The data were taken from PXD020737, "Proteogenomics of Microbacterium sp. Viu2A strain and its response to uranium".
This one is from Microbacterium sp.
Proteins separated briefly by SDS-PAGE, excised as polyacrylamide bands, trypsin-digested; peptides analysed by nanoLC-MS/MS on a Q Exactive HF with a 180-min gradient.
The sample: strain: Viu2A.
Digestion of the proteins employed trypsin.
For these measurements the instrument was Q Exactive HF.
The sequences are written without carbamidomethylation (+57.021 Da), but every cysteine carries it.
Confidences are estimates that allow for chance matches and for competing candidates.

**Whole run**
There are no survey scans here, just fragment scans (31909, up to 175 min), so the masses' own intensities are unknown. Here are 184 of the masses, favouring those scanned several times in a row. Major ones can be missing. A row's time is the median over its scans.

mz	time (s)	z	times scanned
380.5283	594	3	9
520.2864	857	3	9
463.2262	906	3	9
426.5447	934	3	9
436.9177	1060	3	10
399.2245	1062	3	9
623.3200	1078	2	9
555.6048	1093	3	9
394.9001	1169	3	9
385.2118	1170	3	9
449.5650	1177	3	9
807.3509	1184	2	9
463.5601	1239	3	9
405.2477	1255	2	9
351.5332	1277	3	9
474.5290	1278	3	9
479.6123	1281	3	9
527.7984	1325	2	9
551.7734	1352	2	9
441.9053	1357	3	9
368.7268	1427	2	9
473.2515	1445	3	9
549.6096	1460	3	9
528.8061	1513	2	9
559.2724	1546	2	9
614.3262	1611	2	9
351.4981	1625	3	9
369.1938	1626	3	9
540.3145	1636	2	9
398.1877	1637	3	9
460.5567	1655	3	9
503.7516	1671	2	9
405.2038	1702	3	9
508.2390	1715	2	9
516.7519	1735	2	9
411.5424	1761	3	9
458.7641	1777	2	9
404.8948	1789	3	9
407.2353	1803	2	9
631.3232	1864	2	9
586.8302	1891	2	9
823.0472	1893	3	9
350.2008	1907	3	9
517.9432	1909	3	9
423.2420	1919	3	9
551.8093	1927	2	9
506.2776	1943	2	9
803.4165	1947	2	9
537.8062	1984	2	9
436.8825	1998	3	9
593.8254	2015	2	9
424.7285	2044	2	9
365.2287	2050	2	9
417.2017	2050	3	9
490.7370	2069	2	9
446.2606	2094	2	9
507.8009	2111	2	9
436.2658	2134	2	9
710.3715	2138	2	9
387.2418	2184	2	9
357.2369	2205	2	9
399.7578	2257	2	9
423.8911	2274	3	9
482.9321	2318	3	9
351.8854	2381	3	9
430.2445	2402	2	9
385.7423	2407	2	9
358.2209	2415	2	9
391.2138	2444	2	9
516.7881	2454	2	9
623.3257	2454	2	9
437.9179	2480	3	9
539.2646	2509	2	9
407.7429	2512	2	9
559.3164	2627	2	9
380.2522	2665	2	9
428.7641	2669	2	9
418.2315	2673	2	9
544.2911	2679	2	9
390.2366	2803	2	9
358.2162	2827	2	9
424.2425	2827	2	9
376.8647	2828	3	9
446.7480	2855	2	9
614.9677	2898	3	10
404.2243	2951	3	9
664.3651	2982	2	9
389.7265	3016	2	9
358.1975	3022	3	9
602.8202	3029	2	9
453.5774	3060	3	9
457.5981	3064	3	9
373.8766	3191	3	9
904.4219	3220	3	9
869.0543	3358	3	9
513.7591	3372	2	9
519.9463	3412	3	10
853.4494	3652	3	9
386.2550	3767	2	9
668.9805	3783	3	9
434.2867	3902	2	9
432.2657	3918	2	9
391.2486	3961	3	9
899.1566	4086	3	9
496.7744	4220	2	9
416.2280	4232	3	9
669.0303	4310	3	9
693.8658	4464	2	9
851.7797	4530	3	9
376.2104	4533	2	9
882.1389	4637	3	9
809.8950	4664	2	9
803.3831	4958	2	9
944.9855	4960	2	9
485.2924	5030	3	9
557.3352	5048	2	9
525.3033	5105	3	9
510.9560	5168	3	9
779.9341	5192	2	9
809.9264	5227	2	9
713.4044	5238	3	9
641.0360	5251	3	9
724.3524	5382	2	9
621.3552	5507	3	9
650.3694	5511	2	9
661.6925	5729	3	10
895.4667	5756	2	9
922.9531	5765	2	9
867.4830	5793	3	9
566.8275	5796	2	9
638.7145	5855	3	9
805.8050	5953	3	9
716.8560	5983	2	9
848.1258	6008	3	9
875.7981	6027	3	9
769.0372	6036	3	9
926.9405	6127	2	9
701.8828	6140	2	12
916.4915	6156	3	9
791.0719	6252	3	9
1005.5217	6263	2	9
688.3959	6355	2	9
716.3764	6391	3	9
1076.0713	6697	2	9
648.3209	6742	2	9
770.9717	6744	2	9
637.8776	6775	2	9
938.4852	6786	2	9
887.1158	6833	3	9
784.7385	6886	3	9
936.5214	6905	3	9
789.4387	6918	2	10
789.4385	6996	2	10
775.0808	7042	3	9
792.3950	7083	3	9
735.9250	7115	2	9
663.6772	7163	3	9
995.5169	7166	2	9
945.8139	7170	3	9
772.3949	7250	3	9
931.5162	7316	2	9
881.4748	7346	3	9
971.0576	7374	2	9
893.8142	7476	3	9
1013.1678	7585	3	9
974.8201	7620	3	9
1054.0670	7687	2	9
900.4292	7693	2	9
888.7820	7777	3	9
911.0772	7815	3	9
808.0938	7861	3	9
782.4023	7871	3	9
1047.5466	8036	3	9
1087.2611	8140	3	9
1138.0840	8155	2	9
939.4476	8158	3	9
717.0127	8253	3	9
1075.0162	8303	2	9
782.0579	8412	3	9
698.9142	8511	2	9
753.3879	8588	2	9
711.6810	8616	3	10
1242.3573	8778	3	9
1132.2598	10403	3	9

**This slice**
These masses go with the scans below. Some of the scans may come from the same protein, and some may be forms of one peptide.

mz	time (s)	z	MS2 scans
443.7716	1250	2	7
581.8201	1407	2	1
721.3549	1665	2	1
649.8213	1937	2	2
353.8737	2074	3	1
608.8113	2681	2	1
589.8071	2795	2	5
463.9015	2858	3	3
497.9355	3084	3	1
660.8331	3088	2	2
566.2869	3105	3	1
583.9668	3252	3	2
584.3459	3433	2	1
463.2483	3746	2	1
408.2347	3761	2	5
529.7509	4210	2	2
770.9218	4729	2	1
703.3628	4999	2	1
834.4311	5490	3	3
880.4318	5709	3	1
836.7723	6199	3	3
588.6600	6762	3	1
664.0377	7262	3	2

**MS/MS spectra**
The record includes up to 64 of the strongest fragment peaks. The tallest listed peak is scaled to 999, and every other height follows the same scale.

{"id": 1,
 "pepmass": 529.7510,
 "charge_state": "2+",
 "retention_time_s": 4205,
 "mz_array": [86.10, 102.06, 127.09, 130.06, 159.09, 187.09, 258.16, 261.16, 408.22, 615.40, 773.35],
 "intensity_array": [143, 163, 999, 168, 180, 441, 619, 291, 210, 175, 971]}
Rank 1: VWSYDFGGK
Confidence in the match: high
Source protein: Response regulator transcription factor (NMQ05_06025, A0ACD4B9Q8, Microbacterium maritypicum)
Assigned peaks: y7 at 773.35 | a2 at 258.16 | y3 at 261.16 | y4 at 408.22 | imm W at 159.09

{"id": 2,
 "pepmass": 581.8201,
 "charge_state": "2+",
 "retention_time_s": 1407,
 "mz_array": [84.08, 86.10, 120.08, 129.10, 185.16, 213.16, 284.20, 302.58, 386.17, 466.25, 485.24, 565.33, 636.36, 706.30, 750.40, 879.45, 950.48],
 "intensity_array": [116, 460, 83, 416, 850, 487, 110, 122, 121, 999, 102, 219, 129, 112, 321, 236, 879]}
Rank 1: IVAENAVPHGR
Confidence in the match: very high
Source protein: Homoserine kinase (thrB, A0AAJ5V917, Microbacterium maritypicum)
Assigned peaks: y4 at 466.25 | y9 at 950.48 | a2 at 185.16 | b2 at 213.16 | imm L/I at 86.10 | y7 at 750.40 | y8 at 879.45 | y5 at 565.33 | y6 at 636.36 | int. AENA at 386.17 | b3 at 284.20

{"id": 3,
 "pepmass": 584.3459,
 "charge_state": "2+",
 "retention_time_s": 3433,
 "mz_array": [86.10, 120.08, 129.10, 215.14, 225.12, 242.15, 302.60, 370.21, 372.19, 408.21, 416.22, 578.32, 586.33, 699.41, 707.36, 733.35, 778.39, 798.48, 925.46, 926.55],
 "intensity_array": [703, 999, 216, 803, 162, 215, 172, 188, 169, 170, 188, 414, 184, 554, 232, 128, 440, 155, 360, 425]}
Rank 1: IQQVLGISPGR
Confidence in the match: very high
Source protein: CCA tRNA nucleotidyltransferase (F6W70_17030, A0AAD3WZQ4, Microbacterium maritypicum)
Assigned peaks: imm L/I at 86.10 | y7 at 699.41 | y9 at 926.55 | b2 at 242.15 | y4 at 416.22 | b3 at 370.21 | y6 at 586.33 | b2-17 at 225.12 | y8 at 798.48
Likely co-fragmented peptide: ELFAEGISSSK [z=2] - y4 at 408.21 | y6 at 578.32 | y7 at 707.36 | y8 at 778.39 | y9 at 925.46

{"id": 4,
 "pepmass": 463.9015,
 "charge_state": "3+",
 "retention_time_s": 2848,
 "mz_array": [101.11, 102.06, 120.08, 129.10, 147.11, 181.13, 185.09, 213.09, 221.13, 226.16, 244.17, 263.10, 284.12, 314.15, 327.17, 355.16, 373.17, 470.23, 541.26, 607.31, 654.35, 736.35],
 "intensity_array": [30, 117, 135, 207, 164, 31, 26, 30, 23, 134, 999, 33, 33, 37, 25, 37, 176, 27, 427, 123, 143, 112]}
Rank 1: KEDPALETFDPK
Confidence in the match: very high
Source protein: Xylose transport system permease protein XylH (MLI01_25330, A0A4Y4B780, Microbacterium maritypicum)
Assigned peaks: y2 at 244.17 | b5 at 541.26 | y1-18 at 129.10 | b3 at 373.17 | y1 at 147.11 | b6 at 654.35 | imm F at 120.08 | y2-18 at 226.16 | y5 at 607.31 | imm E at 102.06 | y6 at 736.35 | b3-18 at 355.16 | int. DPA at 284.12 | int. FD at 263.10 | a1 at 101.11 | int. DP at 213.09 | b4 at 470.23

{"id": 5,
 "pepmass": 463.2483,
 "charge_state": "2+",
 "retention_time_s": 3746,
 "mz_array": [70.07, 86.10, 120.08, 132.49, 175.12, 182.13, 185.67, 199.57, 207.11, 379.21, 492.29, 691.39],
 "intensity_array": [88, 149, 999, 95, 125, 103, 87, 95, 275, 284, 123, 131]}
Rank 1: FSAQLGFR
Confidence in the match: very high
Source protein: CCA tRNA nucleotidyltransferase (F6W70_17030, A0AAD3WZQ4, Microbacterium maritypicum)
Assigned peaks: imm F at 120.08 | y3 at 379.21 | a2 at 207.11 | imm L/I at 86.10 | y6 at 691.39 | y1 at 175.12 | y4 at 492.29

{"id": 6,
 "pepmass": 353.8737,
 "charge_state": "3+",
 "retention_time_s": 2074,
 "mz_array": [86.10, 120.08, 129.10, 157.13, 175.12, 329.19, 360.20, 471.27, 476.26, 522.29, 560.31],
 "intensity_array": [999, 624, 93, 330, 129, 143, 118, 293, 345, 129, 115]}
Rank 1: HGPIAIAAPGR
Confidence in the match: high
Source protein: Sugar isomerase (PWF71_00590, A0AAJ5VBH7, Microbacterium maritypicum)
Assigned peaks: imm L/I at 86.10 | b5 at 476.26 | y5 at 471.27 | y3 at 329.19 | y1 at 175.12

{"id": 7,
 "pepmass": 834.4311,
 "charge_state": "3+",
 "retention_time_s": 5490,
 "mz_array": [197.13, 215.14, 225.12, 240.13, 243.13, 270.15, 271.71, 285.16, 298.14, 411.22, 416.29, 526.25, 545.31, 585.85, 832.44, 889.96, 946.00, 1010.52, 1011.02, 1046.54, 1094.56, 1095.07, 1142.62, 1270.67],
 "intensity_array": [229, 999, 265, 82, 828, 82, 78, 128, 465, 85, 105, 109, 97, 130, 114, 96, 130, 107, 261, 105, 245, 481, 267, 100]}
Rank 1: ELAPAELDTFEDQRLVEELRK
Confidence in the match: high
Source protein: Large ribosomal subunit protein uL29 (rpmC, A0A4Y4B184, Microbacterium maritypicum)
Assigned peaks: a2 at 215.14 | b2 at 243.13 | y18^2 13C at 1095.07 | int. PAE at 298.14 | b2-18 at 225.12 | y18^2 at 1094.56 | y9^2 at 585.85 | y15^2 at 946.00 | int. PAELD at 526.25 | y16^2 at 1010.52 | y3 at 416.29 | b4 at 411.22 | int. APA at 240.13

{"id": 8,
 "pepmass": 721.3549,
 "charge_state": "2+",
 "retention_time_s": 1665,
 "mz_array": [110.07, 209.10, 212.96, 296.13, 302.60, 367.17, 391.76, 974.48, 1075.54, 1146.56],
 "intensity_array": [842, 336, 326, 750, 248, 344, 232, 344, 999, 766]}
Rank 1: TGHATADDGQSILR
Confidence in the match: low
Source protein: Response regulator transcription factor (NMQ05_06025, A0ACD4B9Q8, Microbacterium maritypicum), if the peptide is right
Assigned peaks: y10 at 1075.54 | imm H at 110.07 | y11 at 1146.56 | b3 at 296.13 | b4 at 367.17 | y9 at 974.48 | int. HA at 209.10

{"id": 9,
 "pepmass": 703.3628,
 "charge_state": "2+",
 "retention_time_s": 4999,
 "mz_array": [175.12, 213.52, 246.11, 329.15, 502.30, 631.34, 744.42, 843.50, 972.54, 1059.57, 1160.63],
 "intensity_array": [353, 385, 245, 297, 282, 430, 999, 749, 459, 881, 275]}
Rank 1: SGTTSEVLELVDR
Confidence in the match: very high
Source protein: Sugar isomerase (PWF71_00590, A0AAJ5VBH7, Microbacterium maritypicum)
Assigned peaks: y6 at 744.42 | y9 at 1059.57 | y7 at 843.50 | y8 at 972.54 | y5 at 631.34 | y1 at 175.12 | b4-18 at 329.15 | y4 at 502.30 | y10 at 1160.63 | b3 at 246.11

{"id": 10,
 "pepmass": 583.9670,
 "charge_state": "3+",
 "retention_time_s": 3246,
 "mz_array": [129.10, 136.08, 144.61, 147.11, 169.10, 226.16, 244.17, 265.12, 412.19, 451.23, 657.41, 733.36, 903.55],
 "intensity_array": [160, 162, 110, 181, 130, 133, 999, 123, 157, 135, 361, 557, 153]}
Relative to scan 4, the neutral mass is about 360.20 Da heavier. Shared peaks include scan 4's y1 and y2. Moved by the same mass: scan 4's b3 to 733.36 (b6 here).
Rank 1: FGRKEDPALETFDPK
Confidence in the match: high
Source protein: Xylose transport system permease protein XylH (MLI01_25330, A0A4Y4B780, Microbacterium maritypicum)
Assigned peaks: y2 at 244.17 | b6 at 733.36 | y1 at 147.11 | y1-18 at 129.10 | b8^2 at 451.23 | y2-18 at 226.16 | int. PA at 169.10

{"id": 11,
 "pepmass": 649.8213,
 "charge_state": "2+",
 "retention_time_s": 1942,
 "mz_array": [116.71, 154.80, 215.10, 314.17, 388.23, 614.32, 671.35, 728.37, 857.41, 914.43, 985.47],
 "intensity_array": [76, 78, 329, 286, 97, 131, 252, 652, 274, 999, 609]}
Rank 1: VDVAGEGGPEAAAR
Confidence in the match: very high
Source protein: tRNA(Ile)-lysidine synthase (tilS, A0AAD3ZXS8, Microbacterium maritypicum)
Assigned peaks: y10 at 914.43 | y8 at 728.37 | y11 at 985.47 | b2 at 215.10 | b3 at 314.17 | y9 at 857.41 | y7 at 671.35 | y6 at 614.32 | y4 at 388.23

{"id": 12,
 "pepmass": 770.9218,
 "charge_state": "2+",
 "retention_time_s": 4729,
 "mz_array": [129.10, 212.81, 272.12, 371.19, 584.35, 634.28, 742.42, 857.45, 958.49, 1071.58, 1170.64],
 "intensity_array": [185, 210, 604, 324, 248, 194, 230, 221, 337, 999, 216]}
Rank 1: GVDVVLTDASPAQLR
Confidence in the match: very high
Source protein: Prephenate dehydrogenase (F6W70_10685, A0AAD3X5V1, Microbacterium maritypicum)
Assigned peaks: y10 at 1071.58 | b3 at 272.12 | y9 at 958.49 | b4 at 371.19 | y5 at 584.35 | y7 at 742.42 | y8 at 857.45 | y11 at 1170.64 | a2 at 129.10

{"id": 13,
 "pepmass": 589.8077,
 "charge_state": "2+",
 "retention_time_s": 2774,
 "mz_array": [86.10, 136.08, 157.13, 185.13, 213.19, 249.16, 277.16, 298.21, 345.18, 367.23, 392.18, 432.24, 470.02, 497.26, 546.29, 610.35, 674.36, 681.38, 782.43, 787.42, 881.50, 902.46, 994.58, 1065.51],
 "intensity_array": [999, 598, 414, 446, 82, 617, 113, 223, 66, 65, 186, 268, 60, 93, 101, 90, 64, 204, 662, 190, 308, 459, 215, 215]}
Rank 1: IYDLQNPTSK
Confidence in the match: very high
Source protein: Tryptophan--tRNA ligase (trpS, A0AAJ5VDB3, Microbacterium maritypicum)
Assigned peaks: imm L/I at 86.10 | a2 at 249.16 | imm Y at 136.08 | y8 at 902.46 | y4 at 432.24 | y9 at 1065.51 | y7 at 787.42 | b3 at 392.18 | b2 at 277.16 | y5 at 546.29 | y6 at 674.36
Likely co-fragmented peptide: AILVTAIHNAR [z=2] - b2 at 185.13 | b3 at 298.21 | y4 at 497.26 | y6 at 681.38 | y7 at 782.43 | y8 at 881.50 | y9 at 994.58

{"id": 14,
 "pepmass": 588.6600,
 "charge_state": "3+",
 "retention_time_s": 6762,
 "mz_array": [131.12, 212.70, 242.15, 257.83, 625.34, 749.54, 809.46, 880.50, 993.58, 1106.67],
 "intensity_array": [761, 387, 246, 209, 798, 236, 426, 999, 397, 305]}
Rank 1: IQAESELLAALHAIER
Confidence in the match: high
Source protein: DUF917 domain-containing protein (F6W70_11215, A0AAD3X0E6, Microbacterium maritypicum)
Assigned peaks: y8 at 880.50 | y5 at 625.34 | y7 at 809.46 | y9 at 993.58 | y10 at 1106.67 | b2 at 242.15

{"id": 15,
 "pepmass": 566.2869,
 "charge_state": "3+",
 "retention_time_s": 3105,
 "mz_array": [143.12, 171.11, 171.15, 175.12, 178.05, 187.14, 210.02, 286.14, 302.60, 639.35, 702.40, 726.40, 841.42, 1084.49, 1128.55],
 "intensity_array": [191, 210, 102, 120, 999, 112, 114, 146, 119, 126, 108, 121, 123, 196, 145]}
Rank 1: VADLTLNEDSHEVVR
Confidence in the match: very high
Source protein: Response regulator transcription factor (NMQ05_06025, A0ACD4B9Q8, Microbacterium maritypicum)
Assigned peaks: b2 at 171.11 | y9 at 1084.49 | a2 at 143.12 | b3 at 286.14 | y5 at 639.35 | y7 at 841.42 | y6 at 726.40 | y1 at 175.12

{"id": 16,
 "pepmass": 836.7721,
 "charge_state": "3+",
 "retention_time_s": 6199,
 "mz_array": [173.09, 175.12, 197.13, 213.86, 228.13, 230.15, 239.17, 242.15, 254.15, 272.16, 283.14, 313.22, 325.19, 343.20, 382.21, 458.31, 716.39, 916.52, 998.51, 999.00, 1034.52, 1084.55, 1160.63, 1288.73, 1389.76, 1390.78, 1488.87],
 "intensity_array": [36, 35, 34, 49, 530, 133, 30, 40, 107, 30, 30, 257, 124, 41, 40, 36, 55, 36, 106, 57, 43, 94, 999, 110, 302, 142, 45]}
Rank 1: VAGLTAGGDDYVTKPFSLEEVIAR
Confidence in the match: high
Source protein: Response regulator transcription factor (NMQ05_06025, A0ACD4B9Q8, Microbacterium maritypicum)
Assigned peaks: y10 at 1160.63 | b3 at 228.13 | y12 at 1389.76 | int. TK at 230.15 | y11 at 1288.73 | int. GLT-18 at 254.15 | y18^2 at 998.51 | y20^2 at 1084.55 | y6 at 716.39 | y13 at 1488.87 | int. AGLT at 343.20 | int. AGL at 242.15 | y4 at 458.31 | y8 at 916.52 | int. TA at 173.09 | y1 at 175.12 | int. GLT at 272.16

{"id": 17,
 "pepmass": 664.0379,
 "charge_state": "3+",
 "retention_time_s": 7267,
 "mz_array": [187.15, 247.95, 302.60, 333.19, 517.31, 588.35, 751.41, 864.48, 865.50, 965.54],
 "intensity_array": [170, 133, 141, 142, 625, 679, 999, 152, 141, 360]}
Rank 1: ESKPGVSNLLTIYAALTGR
Confidence in the match: high
Source protein: a variant or close relative of Tryptophan--tRNA ligase (trpS, A0AAJ5VDB3, Microbacterium maritypicum)
Assigned peaks: y7 at 751.41 | y6 at 588.35 | y5 at 517.31 | y9 at 965.54 | y8 at 864.48 | y3 at 333.19

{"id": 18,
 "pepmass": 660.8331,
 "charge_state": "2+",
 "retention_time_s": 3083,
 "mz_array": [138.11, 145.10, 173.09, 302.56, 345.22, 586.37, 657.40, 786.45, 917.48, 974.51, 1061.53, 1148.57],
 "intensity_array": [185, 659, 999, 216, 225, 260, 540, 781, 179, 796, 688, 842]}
Rank 1: TASSGMEALQVAR
Confidence in the match: very high
Source protein: Response regulator transcription factor (NMQ05_06025, A0ACD4B9Q8, Microbacterium maritypicum)
Assigned peaks: b2 at 173.09 | y11 at 1148.57 | y9 at 974.51 | y7 at 786.45 | y10 at 1061.53 | a2 at 145.10 | y6 at 657.40 | y5 at 586.37 | y3 at 345.22 | y8 at 917.48

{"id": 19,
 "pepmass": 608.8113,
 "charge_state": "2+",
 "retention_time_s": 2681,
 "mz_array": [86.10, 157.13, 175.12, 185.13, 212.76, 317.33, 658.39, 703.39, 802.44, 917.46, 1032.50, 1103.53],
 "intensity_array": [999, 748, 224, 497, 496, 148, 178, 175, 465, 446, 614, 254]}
Rank 1: LADDGSGDVIVR
Confidence in the match: very high
Source protein: Glycosyl hydrolase-related protein (NMQ05_16740, A0ACD4B5R0, Microbacterium maritypicum)
Assigned peaks: imm L/I at 86.10 | a2 at 157.13 | y10 at 1032.50 | b2 at 185.13 | y8 at 802.44 | y9 at 917.46 | y11 at 1103.53 | y1 at 175.12 | y6 at 658.39

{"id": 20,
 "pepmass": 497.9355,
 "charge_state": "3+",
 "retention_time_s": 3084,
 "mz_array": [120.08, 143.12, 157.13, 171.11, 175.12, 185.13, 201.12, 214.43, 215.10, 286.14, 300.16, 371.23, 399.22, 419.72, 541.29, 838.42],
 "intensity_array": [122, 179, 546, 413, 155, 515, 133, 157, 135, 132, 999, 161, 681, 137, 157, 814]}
Rank 1: LADVLAAPAEASAHR
Confidence in the match: high
Source protein: Glycosyl hydrolase-related protein (NMQ05_16740, A0ACD4B5R0, Microbacterium maritypicum)
Assigned peaks: b3 at 300.16 | y8 at 838.42 | b4 at 399.22 | a2 at 157.13 | b2 at 185.13 | a4 at 371.23 | y5 at 541.29 | y1 at 175.12 | y8^2 at 419.72 | int. DV at 215.10 | int. ADV at 286.14

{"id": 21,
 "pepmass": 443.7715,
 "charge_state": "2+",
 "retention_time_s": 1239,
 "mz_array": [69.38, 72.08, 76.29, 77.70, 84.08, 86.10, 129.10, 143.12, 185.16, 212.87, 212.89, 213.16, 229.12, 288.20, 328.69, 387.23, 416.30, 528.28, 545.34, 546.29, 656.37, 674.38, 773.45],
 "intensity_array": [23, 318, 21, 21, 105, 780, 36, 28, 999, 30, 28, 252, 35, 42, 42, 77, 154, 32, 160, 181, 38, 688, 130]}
Rank 1: LVEELRK
Confidence in the match: very high
Source protein: Large ribosomal subunit protein uL29 (rpmC, A0A4Y4B184, Microbacterium maritypicum)
Assigned peaks: a2 at 185.16 | imm L/I at 86.10 | y5 at 674.38 | imm V at 72.08 | b2 at 213.16 | y4 at 545.34 | y3 at 416.30 | y6 at 773.45 | imm K-17 at 84.08 | y6^2 at 387.23 | y5-18^2 at 328.69 | y5-18 at 656.37 | y1-18 at 129.10 | int. VE at 229.12 | int. EELR at 528.28

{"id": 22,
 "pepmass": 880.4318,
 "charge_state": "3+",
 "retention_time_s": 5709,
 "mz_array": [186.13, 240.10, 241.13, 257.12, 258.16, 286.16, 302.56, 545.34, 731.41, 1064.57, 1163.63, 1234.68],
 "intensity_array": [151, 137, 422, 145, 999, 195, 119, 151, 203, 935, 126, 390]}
Rank 1: WVQQTDFQNEEAVGYLADRLEK
Confidence in the match: high
Source protein: GTPase Obg (obgE, A0AAJ5VDY9, Microbacterium maritypicum)
Assigned peaks: a2 at 258.16 | y9 at 1064.57 | y11 at 1234.68 | y6 at 731.41 | b2 at 286.16 | y4 at 545.34 | int. QQ at 257.12 | y10 at 1163.63

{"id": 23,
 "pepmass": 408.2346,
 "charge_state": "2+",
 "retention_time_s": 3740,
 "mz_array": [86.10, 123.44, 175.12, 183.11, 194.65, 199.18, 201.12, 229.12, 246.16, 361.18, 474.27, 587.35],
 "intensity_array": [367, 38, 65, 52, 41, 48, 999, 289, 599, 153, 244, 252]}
Rank 1: DLLLDAR
Confidence in the match: very high
Source protein: ATP phosphoribosyltransferase (hisG, A0AAJ5VED9, Microbacterium maritypicum)
Assigned peaks: a2 at 201.12 | y2 at 246.16 | imm L/I at 86.10 | b2 at 229.12 | y5 at 587.35 | y4 at 474.27 | y3 at 361.18 | y1 at 175.12

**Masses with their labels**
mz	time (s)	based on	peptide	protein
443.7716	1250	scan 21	LVEELRK	rpmC
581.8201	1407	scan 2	IVAENAVPHGR	thrB
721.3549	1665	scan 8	TGHATADDGQSILR (uncertain)	Response regulator transcription factor (A0ACD4B9Q8), if the peptide is right
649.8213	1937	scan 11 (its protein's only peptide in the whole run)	VDVAGEGGPEAAAR	tilS (rests on one peptide)
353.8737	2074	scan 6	HGPIAIAAPGR	Sugar isomerase (A0AAJ5VBH7)
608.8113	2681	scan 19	LADDGSGDVIVR	Glycosyl hydrolase-related protein (A0ACD4B5R0)
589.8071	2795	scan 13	IYDLQNPTSK	trpS
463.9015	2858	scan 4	KEDPALETFDPK	Xylose transport system permease protein XylH (A0A4Y4B780)
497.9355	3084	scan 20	LADVLAAPAEASAHR	Glycosyl hydrolase-related protein (A0ACD4B5R0)
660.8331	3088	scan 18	TASSGMEALQVAR	Response regulator transcription factor (A0ACD4B9Q8)
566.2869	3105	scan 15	VADLTLNEDSHEVVR	Response regulator transcription factor (A0ACD4B9Q8)
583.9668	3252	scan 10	FGRKEDPALETFDPK	Xylose transport system permease protein XylH (A0A4Y4B780)
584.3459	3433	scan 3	IQQVLGISPGR	CCA tRNA nucleotidyltransferase (A0AAD3WZQ4)
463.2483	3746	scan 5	FSAQLGFR	CCA tRNA nucleotidyltransferase (A0AAD3WZQ4)
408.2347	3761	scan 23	DLLLDAR	hisG
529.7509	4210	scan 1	VWSYDFGGK	Response regulator transcription factor (A0ACD4B9Q8)
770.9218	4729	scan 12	GVDVVLTDASPAQLR	Prephenate dehydrogenase (A0AAD3X5V1)
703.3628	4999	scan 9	SGTTSEVLELVDR	Sugar isomerase (A0AAJ5VBH7)
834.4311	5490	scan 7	ELAPAELDTFEDQRLVEELRK	rpmC
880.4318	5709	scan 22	WVQQTDFQNEEAVGYLADRLEK	obgE
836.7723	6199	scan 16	VAGLTAGGDDYVTKPFSLEEVIAR	Response regulator transcription factor (A0ACD4B9Q8)
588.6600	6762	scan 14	IQAESELLAALHAIER	DUF917 domain-containing protein (A0AAD3X0E6)
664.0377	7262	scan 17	ESKPGVSNLLTIYAALTGR	a variant or close relative of trpS

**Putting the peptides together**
- Scans 1, 15, 16 and 18: 4 peptides of Response regulator transcription factor (NMQ05_06025, A0ACD4B9Q8, Microbacterium maritypicum). These scans cover residues 44-56, 103-126, 148-162 and 197-205 of its 242 residues. Scan 8 may belong here too.
- Scans 3 and 5: 2 peptides of CCA tRNA nucleotidyltransferase (F6W70_17030, A0AAD3WZQ4, Microbacterium maritypicum). These scans cover residues 180-187 and 429-439 of its 475 residues.
- Scans 4 and 10: 2 peptides of Xylose transport system permease protein XylH (MLI01_25330, A0A4Y4B780, Microbacterium maritypicum). These scans cover residues 422-436 of its 456 residues.
- Scans 6 and 9: 2 peptides of Sugar isomerase (PWF71_00590, A0AAJ5VBH7, Microbacterium maritypicum). These scans cover residues 91-103 and 222-232 of its 298 residues.
- Scans 7 and 21: 2 peptides of Large ribosomal subunit protein uL29 (rpmC, A0A4Y4B184, Microbacterium maritypicum). These scans cover residues 7-27 of its 105 residues.
- Scans 13 and 17: 2 peptides of Tryptophan--tRNA ligase (trpS, A0AAJ5VDB3, Microbacterium maritypicum) or of its close relatives.
- Scans 19 and 20: 2 peptides of Glycosyl hydrolase-related protein (NMQ05_16740, A0ACD4B5R0, Microbacterium maritypicum). These scans cover residues 245-259 and 936-947 of its 1002 residues.